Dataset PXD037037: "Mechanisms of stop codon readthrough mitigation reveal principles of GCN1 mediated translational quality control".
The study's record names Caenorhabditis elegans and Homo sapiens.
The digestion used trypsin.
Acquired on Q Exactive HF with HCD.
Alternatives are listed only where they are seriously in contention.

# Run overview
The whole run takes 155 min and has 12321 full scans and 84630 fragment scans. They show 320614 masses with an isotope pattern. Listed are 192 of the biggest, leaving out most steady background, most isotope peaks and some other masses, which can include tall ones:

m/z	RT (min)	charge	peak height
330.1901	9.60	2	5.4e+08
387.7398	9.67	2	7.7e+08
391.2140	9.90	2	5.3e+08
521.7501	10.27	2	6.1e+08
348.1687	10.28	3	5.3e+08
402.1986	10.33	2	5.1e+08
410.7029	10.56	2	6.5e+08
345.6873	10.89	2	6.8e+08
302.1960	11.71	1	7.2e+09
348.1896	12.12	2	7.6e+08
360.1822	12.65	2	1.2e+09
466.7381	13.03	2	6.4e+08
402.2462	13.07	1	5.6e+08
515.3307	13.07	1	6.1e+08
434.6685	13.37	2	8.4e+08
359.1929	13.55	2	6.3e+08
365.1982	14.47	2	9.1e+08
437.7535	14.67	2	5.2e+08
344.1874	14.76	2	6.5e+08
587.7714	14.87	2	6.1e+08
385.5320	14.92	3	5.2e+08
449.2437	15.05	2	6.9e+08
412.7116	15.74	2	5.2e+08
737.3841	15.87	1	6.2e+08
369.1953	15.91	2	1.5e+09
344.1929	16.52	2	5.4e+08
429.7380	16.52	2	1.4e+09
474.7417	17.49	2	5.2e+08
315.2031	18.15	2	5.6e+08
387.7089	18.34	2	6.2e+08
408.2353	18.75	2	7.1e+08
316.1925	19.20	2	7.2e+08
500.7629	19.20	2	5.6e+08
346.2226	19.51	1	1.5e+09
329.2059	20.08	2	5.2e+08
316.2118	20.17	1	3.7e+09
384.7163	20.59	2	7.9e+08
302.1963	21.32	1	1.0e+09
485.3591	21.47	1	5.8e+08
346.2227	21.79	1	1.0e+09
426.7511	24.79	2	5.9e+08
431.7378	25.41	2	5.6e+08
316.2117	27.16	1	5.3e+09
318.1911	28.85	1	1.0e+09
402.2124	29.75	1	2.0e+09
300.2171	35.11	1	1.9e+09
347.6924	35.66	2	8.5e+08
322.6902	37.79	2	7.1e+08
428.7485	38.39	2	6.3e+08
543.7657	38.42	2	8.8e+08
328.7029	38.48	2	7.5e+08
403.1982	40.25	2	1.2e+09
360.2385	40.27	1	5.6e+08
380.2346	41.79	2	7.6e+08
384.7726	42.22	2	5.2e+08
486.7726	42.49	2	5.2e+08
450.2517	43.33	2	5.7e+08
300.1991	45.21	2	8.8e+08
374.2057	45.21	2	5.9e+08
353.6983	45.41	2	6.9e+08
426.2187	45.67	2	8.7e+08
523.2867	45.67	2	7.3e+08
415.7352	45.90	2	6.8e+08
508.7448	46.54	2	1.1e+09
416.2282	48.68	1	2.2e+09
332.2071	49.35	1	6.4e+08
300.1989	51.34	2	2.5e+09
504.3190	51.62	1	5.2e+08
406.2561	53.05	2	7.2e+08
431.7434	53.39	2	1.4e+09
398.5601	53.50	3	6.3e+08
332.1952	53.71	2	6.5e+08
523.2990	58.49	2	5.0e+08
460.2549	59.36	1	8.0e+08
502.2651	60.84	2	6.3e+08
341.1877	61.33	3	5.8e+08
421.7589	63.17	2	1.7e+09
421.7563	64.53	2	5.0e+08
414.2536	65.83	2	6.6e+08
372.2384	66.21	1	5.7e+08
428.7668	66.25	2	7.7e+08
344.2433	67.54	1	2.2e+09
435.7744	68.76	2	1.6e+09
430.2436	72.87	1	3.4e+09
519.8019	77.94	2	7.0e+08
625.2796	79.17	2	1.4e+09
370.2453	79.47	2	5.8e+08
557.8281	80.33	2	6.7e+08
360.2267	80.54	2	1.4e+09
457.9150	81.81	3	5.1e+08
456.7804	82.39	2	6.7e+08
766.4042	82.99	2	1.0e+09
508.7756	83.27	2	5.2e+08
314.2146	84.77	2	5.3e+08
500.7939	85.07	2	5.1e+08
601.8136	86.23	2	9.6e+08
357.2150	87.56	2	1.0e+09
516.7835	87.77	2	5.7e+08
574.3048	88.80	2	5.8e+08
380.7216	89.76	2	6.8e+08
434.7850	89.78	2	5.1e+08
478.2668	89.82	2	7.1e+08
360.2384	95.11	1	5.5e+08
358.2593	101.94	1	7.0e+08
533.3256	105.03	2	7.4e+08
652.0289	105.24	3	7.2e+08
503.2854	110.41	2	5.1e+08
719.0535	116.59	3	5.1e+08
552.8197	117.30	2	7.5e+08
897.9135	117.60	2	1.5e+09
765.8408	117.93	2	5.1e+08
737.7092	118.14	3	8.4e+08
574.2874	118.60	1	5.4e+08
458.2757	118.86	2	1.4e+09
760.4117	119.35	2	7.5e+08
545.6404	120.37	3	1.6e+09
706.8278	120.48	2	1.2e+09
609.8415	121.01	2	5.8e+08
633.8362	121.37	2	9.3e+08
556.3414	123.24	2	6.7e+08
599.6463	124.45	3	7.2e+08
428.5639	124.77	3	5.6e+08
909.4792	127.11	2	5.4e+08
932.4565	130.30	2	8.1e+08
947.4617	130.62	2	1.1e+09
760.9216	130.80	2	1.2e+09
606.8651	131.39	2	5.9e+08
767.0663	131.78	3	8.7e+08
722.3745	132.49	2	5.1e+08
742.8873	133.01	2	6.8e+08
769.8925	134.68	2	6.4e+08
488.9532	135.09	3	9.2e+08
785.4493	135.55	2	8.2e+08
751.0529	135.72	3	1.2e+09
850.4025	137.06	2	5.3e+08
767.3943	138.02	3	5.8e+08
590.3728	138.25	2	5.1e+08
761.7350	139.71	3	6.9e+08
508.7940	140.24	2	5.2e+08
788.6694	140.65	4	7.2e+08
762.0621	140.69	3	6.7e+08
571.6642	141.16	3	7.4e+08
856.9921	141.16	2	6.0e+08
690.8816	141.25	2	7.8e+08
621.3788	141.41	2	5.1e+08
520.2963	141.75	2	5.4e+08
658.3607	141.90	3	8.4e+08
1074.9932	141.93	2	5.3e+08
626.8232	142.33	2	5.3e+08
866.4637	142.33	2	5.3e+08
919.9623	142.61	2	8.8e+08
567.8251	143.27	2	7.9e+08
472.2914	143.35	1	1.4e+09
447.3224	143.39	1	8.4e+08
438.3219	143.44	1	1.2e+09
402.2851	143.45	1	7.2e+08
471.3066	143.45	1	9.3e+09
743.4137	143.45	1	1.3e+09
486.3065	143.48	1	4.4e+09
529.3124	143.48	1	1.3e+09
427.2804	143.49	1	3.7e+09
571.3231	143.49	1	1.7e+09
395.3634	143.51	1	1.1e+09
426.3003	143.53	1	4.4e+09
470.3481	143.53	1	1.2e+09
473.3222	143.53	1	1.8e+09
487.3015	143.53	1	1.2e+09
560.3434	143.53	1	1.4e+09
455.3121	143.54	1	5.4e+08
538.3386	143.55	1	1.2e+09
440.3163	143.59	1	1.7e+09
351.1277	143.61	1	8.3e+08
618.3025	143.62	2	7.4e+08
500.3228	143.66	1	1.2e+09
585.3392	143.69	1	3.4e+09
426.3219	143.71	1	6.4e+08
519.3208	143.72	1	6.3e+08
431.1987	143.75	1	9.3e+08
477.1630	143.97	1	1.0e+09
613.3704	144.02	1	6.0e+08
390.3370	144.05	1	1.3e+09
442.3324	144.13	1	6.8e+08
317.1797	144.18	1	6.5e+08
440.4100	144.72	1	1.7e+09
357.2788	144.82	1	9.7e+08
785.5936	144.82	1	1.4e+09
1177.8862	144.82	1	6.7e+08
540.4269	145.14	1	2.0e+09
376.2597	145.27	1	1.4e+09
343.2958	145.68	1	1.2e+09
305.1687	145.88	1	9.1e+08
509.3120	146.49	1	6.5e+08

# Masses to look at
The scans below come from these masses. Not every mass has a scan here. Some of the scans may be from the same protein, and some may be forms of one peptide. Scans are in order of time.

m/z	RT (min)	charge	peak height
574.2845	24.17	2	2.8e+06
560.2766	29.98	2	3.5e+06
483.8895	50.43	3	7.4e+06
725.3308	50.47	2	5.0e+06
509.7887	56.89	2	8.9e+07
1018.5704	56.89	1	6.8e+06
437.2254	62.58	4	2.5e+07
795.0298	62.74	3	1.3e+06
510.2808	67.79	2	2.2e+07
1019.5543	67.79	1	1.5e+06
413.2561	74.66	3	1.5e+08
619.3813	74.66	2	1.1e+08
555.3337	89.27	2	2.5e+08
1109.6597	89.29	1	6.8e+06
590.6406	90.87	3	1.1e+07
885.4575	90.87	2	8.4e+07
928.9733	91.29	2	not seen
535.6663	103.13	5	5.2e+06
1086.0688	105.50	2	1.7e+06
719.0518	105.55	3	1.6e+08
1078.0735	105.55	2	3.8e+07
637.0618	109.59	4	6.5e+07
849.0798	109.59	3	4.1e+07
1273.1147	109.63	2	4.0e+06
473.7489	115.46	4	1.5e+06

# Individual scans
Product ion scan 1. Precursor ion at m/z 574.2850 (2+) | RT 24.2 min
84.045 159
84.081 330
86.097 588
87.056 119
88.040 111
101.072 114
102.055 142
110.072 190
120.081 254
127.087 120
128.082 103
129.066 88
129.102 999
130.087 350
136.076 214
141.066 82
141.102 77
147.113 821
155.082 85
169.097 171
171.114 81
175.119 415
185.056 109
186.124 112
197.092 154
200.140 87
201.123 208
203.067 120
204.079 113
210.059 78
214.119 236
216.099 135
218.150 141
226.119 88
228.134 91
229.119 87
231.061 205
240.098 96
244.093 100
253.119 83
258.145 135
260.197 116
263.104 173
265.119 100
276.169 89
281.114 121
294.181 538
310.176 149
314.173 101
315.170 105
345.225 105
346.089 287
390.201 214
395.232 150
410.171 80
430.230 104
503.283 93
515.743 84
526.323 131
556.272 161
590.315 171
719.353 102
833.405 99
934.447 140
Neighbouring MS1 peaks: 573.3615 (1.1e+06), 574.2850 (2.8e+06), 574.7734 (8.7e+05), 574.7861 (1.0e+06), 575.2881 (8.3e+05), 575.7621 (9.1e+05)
Likeliest peptide: VNTNESLNEK
Match probability: 0.99
Next best: none found
Source protein: Protein EFR3 homolog (efr-3, Q09263)
Interpreted peaks:
| m/z | ion |
|---|---|
| 129.102 | y1-H2O |
| 147.113 | y1 |
| 86.097 | imm(L/I) |
| 130.087 | y1-NH3 |
| 84.081 | imm(K-NH3) |
| 214.119 | b2 |
| 390.201 | y3 |
| 590.315 | y5 |
| 84.045 | imm(E-H2O) |
| 197.092 | b2-NH3 |
| 102.055 | imm(E) |
| 934.447 | y8 |
| 258.145 | y2-H2O |
| 87.056 | imm(N) |
| 186.124 | a2 |
| 315.170 | b3 |
| 719.353 | y6 |
| 833.405 | y7 |
| 503.283 | y4 |
| 515.743 | y9-H2O²⁺ |

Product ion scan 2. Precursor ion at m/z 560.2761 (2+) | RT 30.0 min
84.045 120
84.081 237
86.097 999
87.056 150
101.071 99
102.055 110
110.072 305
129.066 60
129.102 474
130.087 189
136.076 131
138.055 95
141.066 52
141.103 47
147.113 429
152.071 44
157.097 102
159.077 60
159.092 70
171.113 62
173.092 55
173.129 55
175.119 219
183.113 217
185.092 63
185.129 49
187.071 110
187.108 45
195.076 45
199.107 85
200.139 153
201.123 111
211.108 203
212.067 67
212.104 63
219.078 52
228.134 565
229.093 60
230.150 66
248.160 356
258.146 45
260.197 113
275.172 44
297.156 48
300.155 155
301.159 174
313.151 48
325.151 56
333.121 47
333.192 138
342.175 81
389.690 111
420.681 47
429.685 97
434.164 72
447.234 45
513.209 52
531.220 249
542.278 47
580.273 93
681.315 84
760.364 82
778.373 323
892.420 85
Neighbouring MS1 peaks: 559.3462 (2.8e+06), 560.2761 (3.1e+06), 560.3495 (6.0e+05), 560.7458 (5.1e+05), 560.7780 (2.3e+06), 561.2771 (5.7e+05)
Likeliest peptide: LNNPTGGW(+31.99)TK
Match probability: 0.85
Next best: anything else (confidence 0.15)
Source protein: Large ribosomal subunit protein uL30 (rpl-7, O01802)
Interpreted peaks:
| m/z | ion |
|---|---|
| 86.097 | imm(L/I) |
| 228.134 | b2 |
| 129.102 | y1-H2O |
| 147.113 | y1 |
| 248.160 | y2 |
| 778.373 | y7 |
| 531.220 | int. PTGGW(+31.99) |
| 84.081 | imm(K-NH3) |
| 211.108 | b2-NH3 |
| 130.087 | y1-NH3 |
| 200.139 | a2 |
| 87.056 | imm(N) |
| 389.690 | y7²⁺ |
| 580.273 | y5 |
| 892.420 | y8 |
| 199.107 | int. PT |
| 681.315 | y6 |
| 760.364 | y7-H2O |
| 342.175 | b3 |
| 434.164 | int. TGGW(+31.99) |
| 159.092 | imm(W) |
| 230.150 | y2-H2O |
| 212.104 | int. NP |
| 171.113 | int. PT-CO |
| 159.077 | int. TG |
| 229.093 | int. NN |
| 325.151 | b3-NH3 |
| 141.066 | int. TG-H2O |
| 313.151 | int. NPT |
| 333.121 | int. GGW(+31.99) |

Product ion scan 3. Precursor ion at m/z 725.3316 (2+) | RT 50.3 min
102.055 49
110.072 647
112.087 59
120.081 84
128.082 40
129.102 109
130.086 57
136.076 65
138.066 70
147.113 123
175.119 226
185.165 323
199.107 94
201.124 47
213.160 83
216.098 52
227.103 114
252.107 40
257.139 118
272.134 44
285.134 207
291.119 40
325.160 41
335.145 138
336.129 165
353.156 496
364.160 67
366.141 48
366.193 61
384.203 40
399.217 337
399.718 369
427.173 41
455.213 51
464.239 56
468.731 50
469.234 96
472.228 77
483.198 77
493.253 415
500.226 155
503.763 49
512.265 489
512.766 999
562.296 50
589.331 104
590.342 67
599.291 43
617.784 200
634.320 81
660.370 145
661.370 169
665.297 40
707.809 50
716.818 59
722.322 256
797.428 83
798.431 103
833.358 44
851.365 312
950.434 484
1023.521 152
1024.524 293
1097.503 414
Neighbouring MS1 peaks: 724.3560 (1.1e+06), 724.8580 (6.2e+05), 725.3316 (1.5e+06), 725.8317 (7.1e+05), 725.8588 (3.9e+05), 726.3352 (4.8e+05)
Likeliest peptide: TNHFVEGGDFGNR
Match probability: 0.99
Next best: none found
Source protein: Large ribosomal subunit protein uL30 (rpl-7, O01802)
Interpreted peaks:
| m/z | ion |
|---|---|
| 110.072 | imm(H) |
| 353.156 | b3 |
| 950.434 | y9 |
| 493.253 | y4 |
| 1097.503 | y10 |
| 851.365 | y8 |
| 722.322 | y7 |
| 175.119 | y1 |
| 285.134 | int. HF |
| 617.784 | y11²⁺ |
| 336.129 | b3-NH3 |
| 500.226 | b4 |
| 335.145 | b3-H2O |
| 257.139 | int. HF-CO |
| 120.081 | imm(F) |
| 483.198 | b4-NH3 |
| 472.228 | a4 |
| 716.818 | precursor-NH3²⁺ |
| 112.087 | imm(R-NH3) |
| 216.098 | b2 |
| 102.055 | imm(E) |
| 833.358 | y8-H2O |
| 272.134 | y2-NH3 |
| 599.291 | b5 |
| 325.160 | a3 |
| 665.297 | y6 |
| 384.203 | int. HFV |
| 252.107 | int. NH |

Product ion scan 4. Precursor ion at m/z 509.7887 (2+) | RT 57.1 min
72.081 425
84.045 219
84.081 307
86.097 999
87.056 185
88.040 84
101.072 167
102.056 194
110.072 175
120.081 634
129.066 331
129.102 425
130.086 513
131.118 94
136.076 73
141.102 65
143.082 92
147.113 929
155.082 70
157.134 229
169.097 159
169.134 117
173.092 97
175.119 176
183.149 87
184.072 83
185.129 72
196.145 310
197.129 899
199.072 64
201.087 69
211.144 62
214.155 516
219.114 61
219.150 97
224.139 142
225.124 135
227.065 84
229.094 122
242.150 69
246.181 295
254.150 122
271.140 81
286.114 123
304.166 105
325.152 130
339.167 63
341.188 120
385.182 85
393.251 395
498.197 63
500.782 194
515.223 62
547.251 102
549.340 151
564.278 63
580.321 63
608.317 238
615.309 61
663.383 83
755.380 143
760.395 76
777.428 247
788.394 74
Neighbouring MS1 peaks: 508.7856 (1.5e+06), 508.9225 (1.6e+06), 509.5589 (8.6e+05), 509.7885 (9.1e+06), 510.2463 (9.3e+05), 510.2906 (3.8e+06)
Likeliest peptide: QINNGVFVK
Match probability: 0.99
Next best: none found
Source protein: Large ribosomal subunit protein uL30 (rpl-7, O01802)
Interpreted peaks:
| m/z | ion |
|---|---|
| 86.097 | imm(L/I) |
| 147.113 | y1 |
| 120.081 | imm(F) |
| 214.155 | a2 |
| 130.086 | y1-NH3 |
| 72.081 | imm(V) |
| 129.102 | y1-H2O |
| 393.251 | y3 |
| 84.081 | imm(K-NH3) |
| 246.181 | y2 |
| 777.428 | y7 |
| 608.317 | b6-H2O |
| 84.045 | imm(Q-NH3) |
| 500.782 | precursor-H2O²⁺ |
| 87.056 | imm(N) |
| 101.072 | a1 |
| 549.340 | y5 |
| 755.380 | b7-H2O |
| 224.139 | b2-H2O |
| 225.124 | b2-NH3 |
| 286.114 | int. NNG |
| 229.094 | int. NN |
| 304.166 | int. GVF |
| 385.182 | int. NNGV |
| 663.383 | y6 |
| 271.140 | int. NGV |
| 760.395 | y7-NH3 |
| 242.150 | b2 |
| 339.167 | b3-NH3 |

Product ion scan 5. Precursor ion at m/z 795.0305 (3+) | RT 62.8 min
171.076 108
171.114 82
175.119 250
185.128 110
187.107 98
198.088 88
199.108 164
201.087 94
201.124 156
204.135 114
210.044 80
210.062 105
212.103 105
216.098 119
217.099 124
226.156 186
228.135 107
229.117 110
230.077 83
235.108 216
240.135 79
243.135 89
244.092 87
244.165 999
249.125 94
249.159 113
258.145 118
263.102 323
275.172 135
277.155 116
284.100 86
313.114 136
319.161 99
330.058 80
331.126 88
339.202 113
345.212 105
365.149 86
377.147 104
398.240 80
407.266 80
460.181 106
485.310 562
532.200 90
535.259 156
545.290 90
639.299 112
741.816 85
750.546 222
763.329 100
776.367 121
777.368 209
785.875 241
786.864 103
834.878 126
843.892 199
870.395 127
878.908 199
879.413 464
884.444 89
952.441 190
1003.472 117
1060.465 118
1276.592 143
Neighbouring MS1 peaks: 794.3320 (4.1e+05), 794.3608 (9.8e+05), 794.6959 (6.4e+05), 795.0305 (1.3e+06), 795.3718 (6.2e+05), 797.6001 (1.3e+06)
Likeliest peptide: FDNTFADSTQSHRVDDEATPK at M+2
Match probability: 0.90
Next best: none found
Source protein: Protein EFR3 homolog (efr-3, Q09263)
Interpreted peaks:
| m/z | ion |
|---|---|
| 244.165 | y2 |
| 879.413 | y16²⁺+i |
| 263.102 | b2 |
| 785.875 | y14²⁺ |
| 235.108 | a2 |
| 777.368 | y14-NH3²⁺ |
| 878.908 | y16²⁺ |
| 952.441 | y17²⁺ |
| 226.156 | y2-H2O |
| 313.114 | int. DNT-H2O |
| 870.395 | y16-NH3²⁺ |
| 834.878 | y15-NH3²⁺ |
| 460.181 | b4-H2O |
| 345.212 | y3 |
| 377.147 | b3 |
| 545.290 | y5 |
| 331.126 | int. DNT |
| 398.240 | y4-H2O |

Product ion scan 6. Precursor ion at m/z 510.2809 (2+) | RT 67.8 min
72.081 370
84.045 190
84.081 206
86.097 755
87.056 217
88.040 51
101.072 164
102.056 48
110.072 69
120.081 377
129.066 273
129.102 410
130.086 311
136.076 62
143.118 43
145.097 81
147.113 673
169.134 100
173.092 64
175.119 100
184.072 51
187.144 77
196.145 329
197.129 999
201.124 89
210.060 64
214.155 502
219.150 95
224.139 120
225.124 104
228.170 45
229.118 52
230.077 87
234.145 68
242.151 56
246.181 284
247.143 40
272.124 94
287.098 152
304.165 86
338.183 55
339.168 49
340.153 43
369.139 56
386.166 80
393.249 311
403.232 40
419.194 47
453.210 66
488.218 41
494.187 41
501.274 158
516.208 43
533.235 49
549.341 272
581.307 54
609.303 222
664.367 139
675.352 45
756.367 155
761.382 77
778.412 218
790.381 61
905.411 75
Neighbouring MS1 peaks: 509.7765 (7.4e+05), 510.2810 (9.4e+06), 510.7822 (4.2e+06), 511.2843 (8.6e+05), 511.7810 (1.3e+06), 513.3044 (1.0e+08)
Relative to scan 4, this peptide measures about 0.98 Da heavier. The peaks in common include that scan's b2, y1, y2, y3 and y5. Moved by the same mass: that scan's y6 to 664.367, y7 to 778.412.
Likeliest peptide: QINN(+0.98)GVFVK
Match probability: 0.99
Next best: none found
Source protein: Large ribosomal subunit protein uL30 (rpl-7, O01802)
Interpreted peaks:
| m/z | ion |
|---|---|
| 86.097 | imm(L/I) |
| 147.113 | y1 |
| 214.155 | a2 |
| 129.102 | y1-H2O |
| 120.081 | imm(F) |
| 72.081 | imm(V) |
| 130.086 | y1-NH3 |
| 393.249 | y3 |
| 246.181 | y2 |
| 549.341 | y5 |
| 609.303 | b6-H2O |
| 778.412 | y7 |
| 87.056 | imm(N) |
| 84.081 | imm(K-NH3) |
| 84.045 | imm(Q-NH3) |
| 101.072 | a1 |
| 501.274 | precursor-H2O²⁺ |
| 756.367 | b7-H2O |
| 287.098 | int. NN(+0.98)G |
| 664.367 | y6 |
| 224.139 | b2-H2O |
| 225.124 | b2-NH3 |
| 219.150 | int. VF-CO |
| 272.124 | int. N(+0.98)GV |
| 230.077 | int. NN(+0.98) |
| 304.165 | int. GVF |
| 386.166 | int. NN(+0.98)GV |
| 761.382 | y7-NH3 |
| 453.210 | b4-H2O |
| 242.151 | b2 |
| 338.183 | b3-H2O |
| 339.168 | b3-NH3 |
| 419.194 | int. N(+0.98)GVF |
| 228.170 | y2-H2O |
| 403.232 | int. GVFV |
| 247.143 | int. VF |

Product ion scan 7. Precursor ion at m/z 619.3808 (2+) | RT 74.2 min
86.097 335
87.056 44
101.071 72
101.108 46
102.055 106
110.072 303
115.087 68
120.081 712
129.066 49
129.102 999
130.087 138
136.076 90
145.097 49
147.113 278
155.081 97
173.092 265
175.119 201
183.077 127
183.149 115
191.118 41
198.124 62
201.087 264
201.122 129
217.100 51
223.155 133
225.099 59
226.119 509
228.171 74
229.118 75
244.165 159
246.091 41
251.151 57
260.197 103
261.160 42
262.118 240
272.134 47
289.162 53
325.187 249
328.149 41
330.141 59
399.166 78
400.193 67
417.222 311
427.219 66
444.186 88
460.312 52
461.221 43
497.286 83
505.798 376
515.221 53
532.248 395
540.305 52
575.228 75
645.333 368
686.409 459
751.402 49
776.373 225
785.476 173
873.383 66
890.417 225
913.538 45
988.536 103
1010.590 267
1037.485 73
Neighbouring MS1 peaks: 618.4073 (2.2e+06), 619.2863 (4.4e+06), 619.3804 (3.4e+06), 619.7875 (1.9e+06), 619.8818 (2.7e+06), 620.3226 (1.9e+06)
Likeliest peptide: KVPQVPETVLK
Match probability: 0.99
Next best: none found
Source protein: Large ribosomal subunit protein uL30 (rpl-7, O01802)
Interpreted peaks:
| m/z | ion |
|---|---|
| 129.102 | y1-H2O |
| 686.409 | y6 |
| 505.798 | y9²⁺ |
| 86.097 | imm(L/I) |
| 147.113 | y1 |
| 1010.590 | y9 |
| 325.187 | int. VPQ |
| 785.476 | y7 |
| 130.087 | y1-NH3 |
| 102.055 | imm(E) |
| 260.197 | y2 |
| 497.286 | y9-NH3²⁺ |
| 228.171 | b2 |
| 101.071 | imm(Q) |
| 427.219 | int. VPET |
| 540.305 | int. PETVL |
| 460.312 | y4 |
| 101.108 | a1 |
| 913.538 | y8 |
| 328.149 | int. PET |
Likely interfering peptide: EAFNMIDQNR, charge 2, m/z 619.29; its peaks: y1 175.119, b2 201.087, y2 289.162, y3 417.222, y4 532.248, y5 645.333, y6 776.373, y7 890.417, y8 1037.485

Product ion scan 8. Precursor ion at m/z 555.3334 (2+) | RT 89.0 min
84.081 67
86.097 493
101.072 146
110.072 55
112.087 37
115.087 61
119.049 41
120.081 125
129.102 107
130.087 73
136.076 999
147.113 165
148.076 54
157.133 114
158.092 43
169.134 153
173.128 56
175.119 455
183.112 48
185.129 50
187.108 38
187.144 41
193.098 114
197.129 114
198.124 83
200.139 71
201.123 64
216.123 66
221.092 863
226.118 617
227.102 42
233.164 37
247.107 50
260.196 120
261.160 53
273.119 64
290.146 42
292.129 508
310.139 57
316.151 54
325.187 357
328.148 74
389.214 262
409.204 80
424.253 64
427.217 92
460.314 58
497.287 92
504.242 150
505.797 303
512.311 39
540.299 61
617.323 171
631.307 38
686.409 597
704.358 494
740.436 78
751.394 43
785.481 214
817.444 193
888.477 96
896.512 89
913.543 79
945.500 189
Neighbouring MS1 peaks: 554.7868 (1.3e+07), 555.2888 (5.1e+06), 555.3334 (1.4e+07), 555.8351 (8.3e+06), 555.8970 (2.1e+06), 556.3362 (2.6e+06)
Against scan 7, the neutral mass is about 128.09 Da lighter. Shared peaks include scan 7's y1, y2, y4, y6, y7, y8 and y9²⁺.
Likeliest peptide: VPQVPETVLK
Match probability: 0.99
Next best: none found
Source protein: Large ribosomal subunit protein uL30 (rpl-7, O01802)
Interpreted peaks:
| m/z | ion |
|---|---|
| 686.409 | y6 |
| 86.097 | imm(L/I) |
| 325.187 | b3 |
| 505.797 | y9²⁺ |
| 785.481 | y7 |
| 147.113 | y1 |
| 169.134 | a2 |
| 101.072 | imm(Q) |
| 260.196 | y2 |
| 197.129 | b2 |
| 129.102 | y1-H2O |
| 497.287 | y9-NH3²⁺ |
| 427.217 | int. VPET |
| 896.512 | y8-NH3 |
| 913.543 | y8 |
| 328.148 | int. PET |
| 130.087 | y1-NH3 |
| 84.081 | imm(K-NH3) |
| 424.253 | b4 |
| 540.299 | int. PETVL |
| 460.314 | y4 |
| 310.139 | int. PET-H2O |
| 751.394 | b7 |

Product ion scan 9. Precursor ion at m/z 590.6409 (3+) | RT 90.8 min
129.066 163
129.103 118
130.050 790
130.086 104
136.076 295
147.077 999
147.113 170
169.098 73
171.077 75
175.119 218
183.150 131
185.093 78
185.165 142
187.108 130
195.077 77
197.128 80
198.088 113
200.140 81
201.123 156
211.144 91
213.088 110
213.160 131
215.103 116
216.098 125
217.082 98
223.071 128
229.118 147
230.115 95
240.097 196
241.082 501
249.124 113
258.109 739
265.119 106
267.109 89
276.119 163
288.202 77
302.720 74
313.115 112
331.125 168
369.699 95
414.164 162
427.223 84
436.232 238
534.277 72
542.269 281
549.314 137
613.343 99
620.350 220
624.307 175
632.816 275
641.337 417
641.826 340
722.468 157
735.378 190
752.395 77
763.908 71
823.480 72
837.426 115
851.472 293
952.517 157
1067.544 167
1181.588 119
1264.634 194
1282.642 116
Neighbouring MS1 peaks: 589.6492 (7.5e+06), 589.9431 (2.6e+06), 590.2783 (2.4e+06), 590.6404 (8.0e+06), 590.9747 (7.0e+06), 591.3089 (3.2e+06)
Likeliest peptide: VDGNRVPITDNTIVEQ
Match probability: 0.99
Next best: none found
Source protein: Large ribosomal subunit protein uL30 (rpl-7, O01802)
Interpreted peaks:
| m/z | ion |
|---|---|
| 147.077 | y1 |
| 130.050 | y1-NH3 |
| 258.109 | y2-H2O |
| 641.337 | b6 |
| 641.826 | b12²⁺ |
| 851.472 | b8 |
| 542.269 | b5 |
| 632.816 | b12-H2O²⁺ |
| 1264.634 | b12-H2O |
| 624.307 | b6-NH3 |
| 331.125 | int. TDN |
| 1067.544 | b10 |
| 276.119 | y2 |
| 129.066 | y1-H2O |
| 952.517 | b9 |
| 201.123 | int. VE-CO |
| 229.118 | int. VE |
| 185.165 | int. IV-CO |
| 213.160 | int. IV |
| 183.150 | int. PI-CO |
| 187.108 | a2 |
| 216.098 | int. NT |
| 1181.588 | b11 |
| 1282.642 | b12 |
| 215.103 | b2 |
| 198.088 | int. NT-H2O |
| 313.115 | int. TDN-H2O |
| 613.343 | a6 |
| 217.082 | int. TD |
| 369.699 | b7²⁺ |
| 211.144 | int. PI |
| 197.128 | int. VP |
| 823.480 | a8 |
| 534.277 | b10²⁺ |

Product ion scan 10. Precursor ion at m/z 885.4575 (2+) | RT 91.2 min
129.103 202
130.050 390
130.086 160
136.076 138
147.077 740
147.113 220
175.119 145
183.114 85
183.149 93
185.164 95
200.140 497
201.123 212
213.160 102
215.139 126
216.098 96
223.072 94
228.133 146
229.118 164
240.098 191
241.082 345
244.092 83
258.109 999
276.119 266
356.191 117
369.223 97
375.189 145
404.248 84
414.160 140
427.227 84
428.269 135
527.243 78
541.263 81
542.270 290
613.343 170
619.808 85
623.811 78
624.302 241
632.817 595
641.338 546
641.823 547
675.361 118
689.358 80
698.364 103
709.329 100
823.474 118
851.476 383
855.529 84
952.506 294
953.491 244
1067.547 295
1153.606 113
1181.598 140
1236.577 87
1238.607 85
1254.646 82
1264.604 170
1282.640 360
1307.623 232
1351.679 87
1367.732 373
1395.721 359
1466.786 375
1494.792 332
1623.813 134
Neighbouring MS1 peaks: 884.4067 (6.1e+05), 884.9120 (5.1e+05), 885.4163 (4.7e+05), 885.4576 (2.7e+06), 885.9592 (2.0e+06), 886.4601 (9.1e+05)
The same neutral mass as scan 9, in a different charge state and at about the same time. The peaks in common include scan 9's b6, b8, b10, b11, b12, b12²⁺, y1 and y2.
Likeliest peptide: VDGNRVPITDNTIVEQ
Match probability: 0.99
Next best: none found
Source protein: Large ribosomal subunit protein uL30 (rpl-7, O01802)
Interpreted peaks:
| m/z | ion |
|---|---|
| 258.109 | y2-H2O |
| 147.077 | y1 |
| 632.817 | b12-H2O²⁺ |
| 641.823 | b12²⁺ |
| 641.338 | b6 |
| 130.050 | y1-NH3 |
| 851.476 | b8 |
| 1367.732 | y12-NH3 |
| 1282.640 | b12 |
| 1395.721 | b13 |
| 1494.792 | b14 |
| 1067.547 | b10 |
| 542.270 | b5 |
| 276.119 | y2 |
| 201.123 | int. VE-CO |
| 613.343 | a6 |
| 229.118 | int. VE |
| 375.189 | y3 |
| 1181.598 | b11 |
| 215.139 | int. IT |
| 823.474 | a8 |
| 698.364 | b13²⁺ |
| 213.160 | int. IV |
| 216.098 | int. NT |
| 185.164 | int. IV-CO |
| 1254.646 | a12 |
| 541.263 | int. PITDN |
| 689.358 | b13-H2O²⁺ |

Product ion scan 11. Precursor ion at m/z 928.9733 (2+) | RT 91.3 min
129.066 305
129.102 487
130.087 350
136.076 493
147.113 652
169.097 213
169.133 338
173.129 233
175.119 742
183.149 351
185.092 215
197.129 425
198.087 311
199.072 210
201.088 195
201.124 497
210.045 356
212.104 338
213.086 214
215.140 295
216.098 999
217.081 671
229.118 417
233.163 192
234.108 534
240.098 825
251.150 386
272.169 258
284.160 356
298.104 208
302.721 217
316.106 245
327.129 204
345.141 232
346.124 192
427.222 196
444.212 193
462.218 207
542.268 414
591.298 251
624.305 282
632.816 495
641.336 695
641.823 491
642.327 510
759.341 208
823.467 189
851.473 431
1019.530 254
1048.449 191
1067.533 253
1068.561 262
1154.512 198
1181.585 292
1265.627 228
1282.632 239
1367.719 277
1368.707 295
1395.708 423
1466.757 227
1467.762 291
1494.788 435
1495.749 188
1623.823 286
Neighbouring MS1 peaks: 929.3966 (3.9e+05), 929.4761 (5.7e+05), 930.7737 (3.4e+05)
Against scan 9, this peptide measures about 87.03 Da heavier. The peaks in common include scan 9's b5, b6, b8, b10, b11, b12 and b12²⁺. Moved by the same mass: scan 9's y1 to 234.108 (y2 here).
Likeliest peptide: VDGNRVPITDNTIVEQS
Match probability: 0.99
Next best: none found
Source protein: Large ribosomal subunit protein uL30 (rpl-7, O01802)
Interpreted peaks:
| m/z | ion |
|---|---|
| 216.098 | y2-H2O |
| 641.336 | b6 |
| 217.081 | y2-NH3 |
| 234.108 | y2 |
| 642.327 | b12²⁺+i |
| 632.816 | b12-H2O²⁺ |
| 641.823 | b12²⁺ |
| 1494.788 | b14 |
| 851.473 | b8 |
| 1395.708 | b13 |
| 542.268 | b5 |
| 1181.585 | b11 |
| 1623.823 | b15 |
| 624.305 | b6-NH3 |
| 1367.719 | a13 |
| 1067.533 | b10 |
| 591.298 | b11²⁺ |
| 1282.632 | b12 |
| 345.141 | y3-H2O |
| 462.218 | y4 |
| 444.212 | y4-H2O |
| 346.124 | y3-NH3 |

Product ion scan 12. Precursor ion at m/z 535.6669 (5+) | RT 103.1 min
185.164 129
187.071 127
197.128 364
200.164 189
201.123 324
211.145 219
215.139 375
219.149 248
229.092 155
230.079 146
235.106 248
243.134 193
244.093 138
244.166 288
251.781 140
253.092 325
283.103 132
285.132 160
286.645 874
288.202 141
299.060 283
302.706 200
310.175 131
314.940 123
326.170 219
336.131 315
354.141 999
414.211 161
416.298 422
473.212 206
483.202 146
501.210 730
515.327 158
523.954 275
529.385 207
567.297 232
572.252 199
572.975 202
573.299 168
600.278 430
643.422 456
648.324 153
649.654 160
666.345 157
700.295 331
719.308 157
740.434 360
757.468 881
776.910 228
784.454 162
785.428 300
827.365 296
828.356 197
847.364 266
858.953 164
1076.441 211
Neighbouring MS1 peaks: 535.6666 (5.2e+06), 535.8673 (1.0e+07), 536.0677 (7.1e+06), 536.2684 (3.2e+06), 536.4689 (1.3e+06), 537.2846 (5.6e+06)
Likeliest peptide: TN(+0.98)HFVEGGDFGNREDQINNLLRK
Match probability: 0.85
Next best: anything else (confidence 0.15)
Source protein: Large ribosomal subunit protein uL30 (rpl-7, O01802)
Interpreted peaks:
| m/z | ion |
|---|---|
| 354.141 | b3 |
| 757.468 | y6 |
| 501.210 | b4 |
| 643.422 | y5 |
| 600.278 | b5 |
| 416.298 | y3 |
| 740.434 | y6-NH3 |
| 253.092 | int. N(+0.98)H |
| 336.131 | b3-H2O |
| 785.428 | y13²⁺ |
| 523.954 | y13³⁺ |
| 776.910 | y13-NH3²⁺ |
| 529.385 | y4 |
| 473.212 | a4 |
| 572.975 | y14³⁺ |
| 858.953 | y14²⁺ |
| 229.092 | int. NN |
| 230.079 | int. GGD |
| 483.202 | b4-H2O |
| 244.093 | int. DQ |
| 187.071 | int. EG |

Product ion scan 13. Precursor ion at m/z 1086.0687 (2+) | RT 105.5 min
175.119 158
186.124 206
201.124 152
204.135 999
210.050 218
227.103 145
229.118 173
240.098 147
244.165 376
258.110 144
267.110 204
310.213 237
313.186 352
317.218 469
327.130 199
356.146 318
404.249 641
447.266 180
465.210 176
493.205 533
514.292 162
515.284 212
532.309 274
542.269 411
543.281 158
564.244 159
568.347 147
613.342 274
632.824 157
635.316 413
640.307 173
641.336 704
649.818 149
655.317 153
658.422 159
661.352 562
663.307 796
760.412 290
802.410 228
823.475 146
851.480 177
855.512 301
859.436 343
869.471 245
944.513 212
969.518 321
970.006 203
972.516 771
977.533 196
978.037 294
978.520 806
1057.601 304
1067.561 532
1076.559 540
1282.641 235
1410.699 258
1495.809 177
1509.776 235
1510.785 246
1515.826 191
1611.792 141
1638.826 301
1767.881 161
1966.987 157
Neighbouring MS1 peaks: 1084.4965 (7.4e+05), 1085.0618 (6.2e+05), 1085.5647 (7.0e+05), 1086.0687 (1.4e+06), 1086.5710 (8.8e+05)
Likeliest peptide: unidentified

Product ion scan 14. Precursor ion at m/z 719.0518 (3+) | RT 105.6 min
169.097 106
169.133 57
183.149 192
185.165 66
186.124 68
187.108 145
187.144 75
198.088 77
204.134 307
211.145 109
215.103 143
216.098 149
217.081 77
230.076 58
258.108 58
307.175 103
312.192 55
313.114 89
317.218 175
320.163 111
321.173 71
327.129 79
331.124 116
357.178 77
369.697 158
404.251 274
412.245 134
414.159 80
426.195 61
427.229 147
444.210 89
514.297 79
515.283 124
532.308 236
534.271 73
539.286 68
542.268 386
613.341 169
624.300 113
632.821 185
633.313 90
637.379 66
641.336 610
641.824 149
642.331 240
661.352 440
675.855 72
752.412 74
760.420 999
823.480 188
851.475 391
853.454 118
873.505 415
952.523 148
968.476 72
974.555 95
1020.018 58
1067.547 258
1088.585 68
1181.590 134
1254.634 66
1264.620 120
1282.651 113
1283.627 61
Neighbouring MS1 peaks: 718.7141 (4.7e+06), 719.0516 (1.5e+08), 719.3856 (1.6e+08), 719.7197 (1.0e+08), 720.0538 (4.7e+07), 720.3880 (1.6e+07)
Against scan 11, this peptide measures about 298.20 Da heavier. Recurring here: scan 11's b5, b6, b8, b10, b11 and b12²⁺. Shifted by that mass: scan 11's y2 to 532.308 (y5 here), y4 to 760.420 (y7 here).
Likeliest peptide: VDGNRVPITDNTIVEQSLGK
Match probability: 0.99
Next best: none found
Source protein: Large ribosomal subunit protein uL30 (rpl-7, O01802)
Interpreted peaks:
| m/z | ion |
|---|---|
| 760.420 | y7 |
| 641.336 | b6 |
| 661.352 | y6 |
| 873.505 | y8 |
| 851.475 | b8 |
| 542.268 | b5 |
| 204.134 | y2 |
| 404.251 | y4 |
| 1067.547 | b10 |
| 532.308 | y5 |
| 183.149 | int. PI-CO |
| 823.480 | a8 |
| 632.821 | b12-H2O²⁺ |
| 317.218 | y3 |
| 613.341 | a6 |
| 369.697 | b7²⁺ |
| 216.098 | int. NT |
| 641.824 | b12²⁺ |
| 952.523 | b9 |
| 187.108 | a2 |
| 215.103 | b2 |
| 1181.590 | b11 |
| 515.283 | y5-NH3 |
| 1264.620 | b12-H2O |
| 331.124 | int. TDN |
| 211.145 | int. PI |
| 974.555 | y9 |
| 633.313 | b12-NH3²⁺ |
| 444.210 | int. ITDN |
| 313.114 | int. TDN-H2O |
| 514.297 | y5-H2O |
| 357.178 | int. VEQ |
| 198.088 | int. NT-H2O |
| 217.081 | int. TD |
| 321.173 | b6²⁺ |
| 1088.585 | y10 |
| 186.124 | y2-H2O |
| 1020.018 | y19-NH3²⁺ |
| 258.108 | int. EQ |
| 230.076 | int. DN |
| 312.192 | int. PIT |

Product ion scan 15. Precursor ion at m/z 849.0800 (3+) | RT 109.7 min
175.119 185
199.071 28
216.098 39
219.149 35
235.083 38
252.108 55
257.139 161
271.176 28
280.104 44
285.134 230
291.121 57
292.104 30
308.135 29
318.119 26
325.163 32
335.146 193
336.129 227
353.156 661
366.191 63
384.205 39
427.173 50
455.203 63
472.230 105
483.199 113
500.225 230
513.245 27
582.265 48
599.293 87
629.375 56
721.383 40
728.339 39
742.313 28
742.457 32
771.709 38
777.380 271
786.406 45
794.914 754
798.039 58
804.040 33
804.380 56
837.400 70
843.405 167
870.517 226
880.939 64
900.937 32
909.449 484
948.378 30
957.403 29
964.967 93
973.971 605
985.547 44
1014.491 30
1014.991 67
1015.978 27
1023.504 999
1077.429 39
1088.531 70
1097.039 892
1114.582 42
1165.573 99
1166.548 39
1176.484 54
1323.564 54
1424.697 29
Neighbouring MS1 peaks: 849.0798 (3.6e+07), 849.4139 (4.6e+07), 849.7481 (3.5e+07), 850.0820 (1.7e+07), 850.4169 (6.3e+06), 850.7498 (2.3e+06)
Compared with scan 3, the neutral mass is about 1095.57 Da heavier. The peaks in common include scan 3's b2, b3, b4, b5 and y1. Moved by the same mass, divided by the ion's charge: that scan's y11²⁺ to 1165.573 (y20²⁺ here).
Likeliest peptide: TNHFVEGGDFGNREDQINNLLR
Match probability: 0.99
Next best: none found
Source protein: Large ribosomal subunit protein uL30 (rpl-7, O01802)
Interpreted peaks:
| m/z | ion |
|---|---|
| 1023.504 | y18²⁺ |
| 1097.039 | y19²⁺ |
| 794.914 | y13²⁺ |
| 353.156 | b3 |
| 973.971 | y17²⁺ |
| 909.449 | y16²⁺ |
| 777.380 | y20³⁺ |
| 285.134 | int. HF |
| 500.225 | b4 |
| 336.129 | b3-NH3 |
| 870.517 | y7 |
| 335.146 | b3-H2O |
| 175.119 | y1 |
| 843.405 | precursor-NH3³⁺ |
| 257.139 | int. HF-CO |
| 483.199 | b4-NH3 |
| 472.230 | a4 |
| 1165.573 | y20²⁺ |
| 964.967 | y17-H2O²⁺ |
| 599.293 | b5 |
| 1088.531 | y19-NH3²⁺ |
| 1014.991 | y18-NH3²⁺ |
| 880.939 | y15²⁺ |
| 629.375 | y5 |
| 252.108 | int. NH |
| 582.265 | b5-NH3 |
| 786.406 | y13-NH3²⁺ |
| 985.547 | y8 |
| 1114.582 | y9 |
| 721.383 | y12²⁺ |
| 216.098 | b2 |
| 384.205 | int. HFV |
| 728.339 | b6 |
| 742.457 | y6 |
| 325.163 | a3 |
| 900.937 | y16-NH3²⁺ |
| 1014.491 | y18-H2O²⁺ |
| 957.403 | b9 |
| 271.176 | y2-NH3 |
| 199.071 | b2-NH3 |
| 513.245 | int. HFVE |

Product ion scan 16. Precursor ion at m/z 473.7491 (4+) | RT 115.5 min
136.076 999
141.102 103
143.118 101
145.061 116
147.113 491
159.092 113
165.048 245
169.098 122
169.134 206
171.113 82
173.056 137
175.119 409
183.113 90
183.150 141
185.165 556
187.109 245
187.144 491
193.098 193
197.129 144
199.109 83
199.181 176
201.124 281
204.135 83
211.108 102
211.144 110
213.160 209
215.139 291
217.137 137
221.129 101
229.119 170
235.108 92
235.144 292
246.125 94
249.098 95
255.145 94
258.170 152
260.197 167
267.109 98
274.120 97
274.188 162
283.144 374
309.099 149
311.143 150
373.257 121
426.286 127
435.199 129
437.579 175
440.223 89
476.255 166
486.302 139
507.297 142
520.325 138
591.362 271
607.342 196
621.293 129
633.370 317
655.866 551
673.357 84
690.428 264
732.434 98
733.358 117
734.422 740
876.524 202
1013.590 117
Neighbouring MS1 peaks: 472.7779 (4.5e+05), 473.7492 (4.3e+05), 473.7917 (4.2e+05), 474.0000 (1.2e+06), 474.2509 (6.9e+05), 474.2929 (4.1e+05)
Likeliest peptide: GDFYVPAEHK(+58.01)VAFVVR
Match probability: 0.75
Next best: anything else (confidence 0.25)
Source protein: Large ribosomal subunit protein uL30 (rpl-7, O01802), if the peptide is right
Interpreted peaks:
| m/z | ion |
|---|---|
| 136.076 | imm(Y) |
| 655.866 | y11²⁺ |
| 175.119 | y1 |
| 591.362 | y5 |
| 690.428 | y6 |
| 876.524 | y7 |
| 607.342 | y10²⁺ |
| 437.579 | y11³⁺ |
| 274.188 | y2 |
| 507.297 | y8²⁺ |
| 520.325 | y4 |
| 173.056 | b2 |
| 435.199 | int. PAEH |
| 373.257 | y3 |
| 1013.590 | y8 |
| 145.061 | a2 |

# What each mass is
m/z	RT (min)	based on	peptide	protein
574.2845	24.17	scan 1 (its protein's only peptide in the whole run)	VNTNESLNEK	efr-3 (rests on one peptide)
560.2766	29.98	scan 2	LNNPTGGW(+31.99)TK	rpl-7
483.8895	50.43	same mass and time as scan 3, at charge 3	TNHFVEGGDFGNR	rpl-7
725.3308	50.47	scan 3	TNHFVEGGDFGNR	rpl-7
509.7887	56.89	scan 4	QINNGVFVK	rpl-7
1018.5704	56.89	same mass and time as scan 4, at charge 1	QINNGVFVK	rpl-7
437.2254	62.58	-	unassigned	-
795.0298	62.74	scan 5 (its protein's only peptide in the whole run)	FDNTFADSTQSHRVDDEATPK at M+2	efr-3 (rests on one peptide)
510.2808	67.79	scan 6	QINN(+0.98)GVFVK	rpl-7
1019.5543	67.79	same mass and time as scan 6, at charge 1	QINN(+0.98)GVFVK	rpl-7
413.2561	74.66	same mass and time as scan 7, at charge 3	KVPQVPETVLK	rpl-7
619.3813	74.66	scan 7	KVPQVPETVLK	rpl-7
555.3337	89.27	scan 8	VPQVPETVLK	rpl-7
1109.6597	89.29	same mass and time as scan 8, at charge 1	VPQVPETVLK	rpl-7
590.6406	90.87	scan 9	VDGNRVPITDNTIVEQ	rpl-7
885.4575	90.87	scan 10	VDGNRVPITDNTIVEQ	rpl-7
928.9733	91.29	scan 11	VDGNRVPITDNTIVEQS	rpl-7
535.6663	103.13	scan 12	TN(+0.98)HFVEGGDFGNREDQINNLLRK	rpl-7
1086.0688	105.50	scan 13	unassigned	-
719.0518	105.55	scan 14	VDGNRVPITDNTIVEQSLGK	rpl-7
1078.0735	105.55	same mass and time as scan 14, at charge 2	VDGNRVPITDNTIVEQSLGK	rpl-7
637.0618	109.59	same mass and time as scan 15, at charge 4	TNHFVEGGDFGNREDQINNLLR	rpl-7
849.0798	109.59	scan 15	TNHFVEGGDFGNREDQINNLLR	rpl-7
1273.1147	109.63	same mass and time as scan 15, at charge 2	TNHFVEGGDFGNREDQINNLLR	rpl-7
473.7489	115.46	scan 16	GDFYVPAEHK(+58.01)VAFVVR (uncertain)	rpl-7, if the peptide is right

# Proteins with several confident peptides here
- Scans 1 and 5: 2 peptides of Protein EFR3 homolog (efr-3, Q09263). These scans cover residues 224-244 and 808-817 of its 859 residues.
- Scans 2, 3, 4, 6, 7, 8, 9, 10, 11, 12, 14 and 15: 10 peptides of Large ribosomal subunit protein uL30 (rpl-7, O01802). These scans cover residues 6-16, 112-120, 158-177, 209-218 and 220-242 of its 244 residues. Scan 16 may belong here too.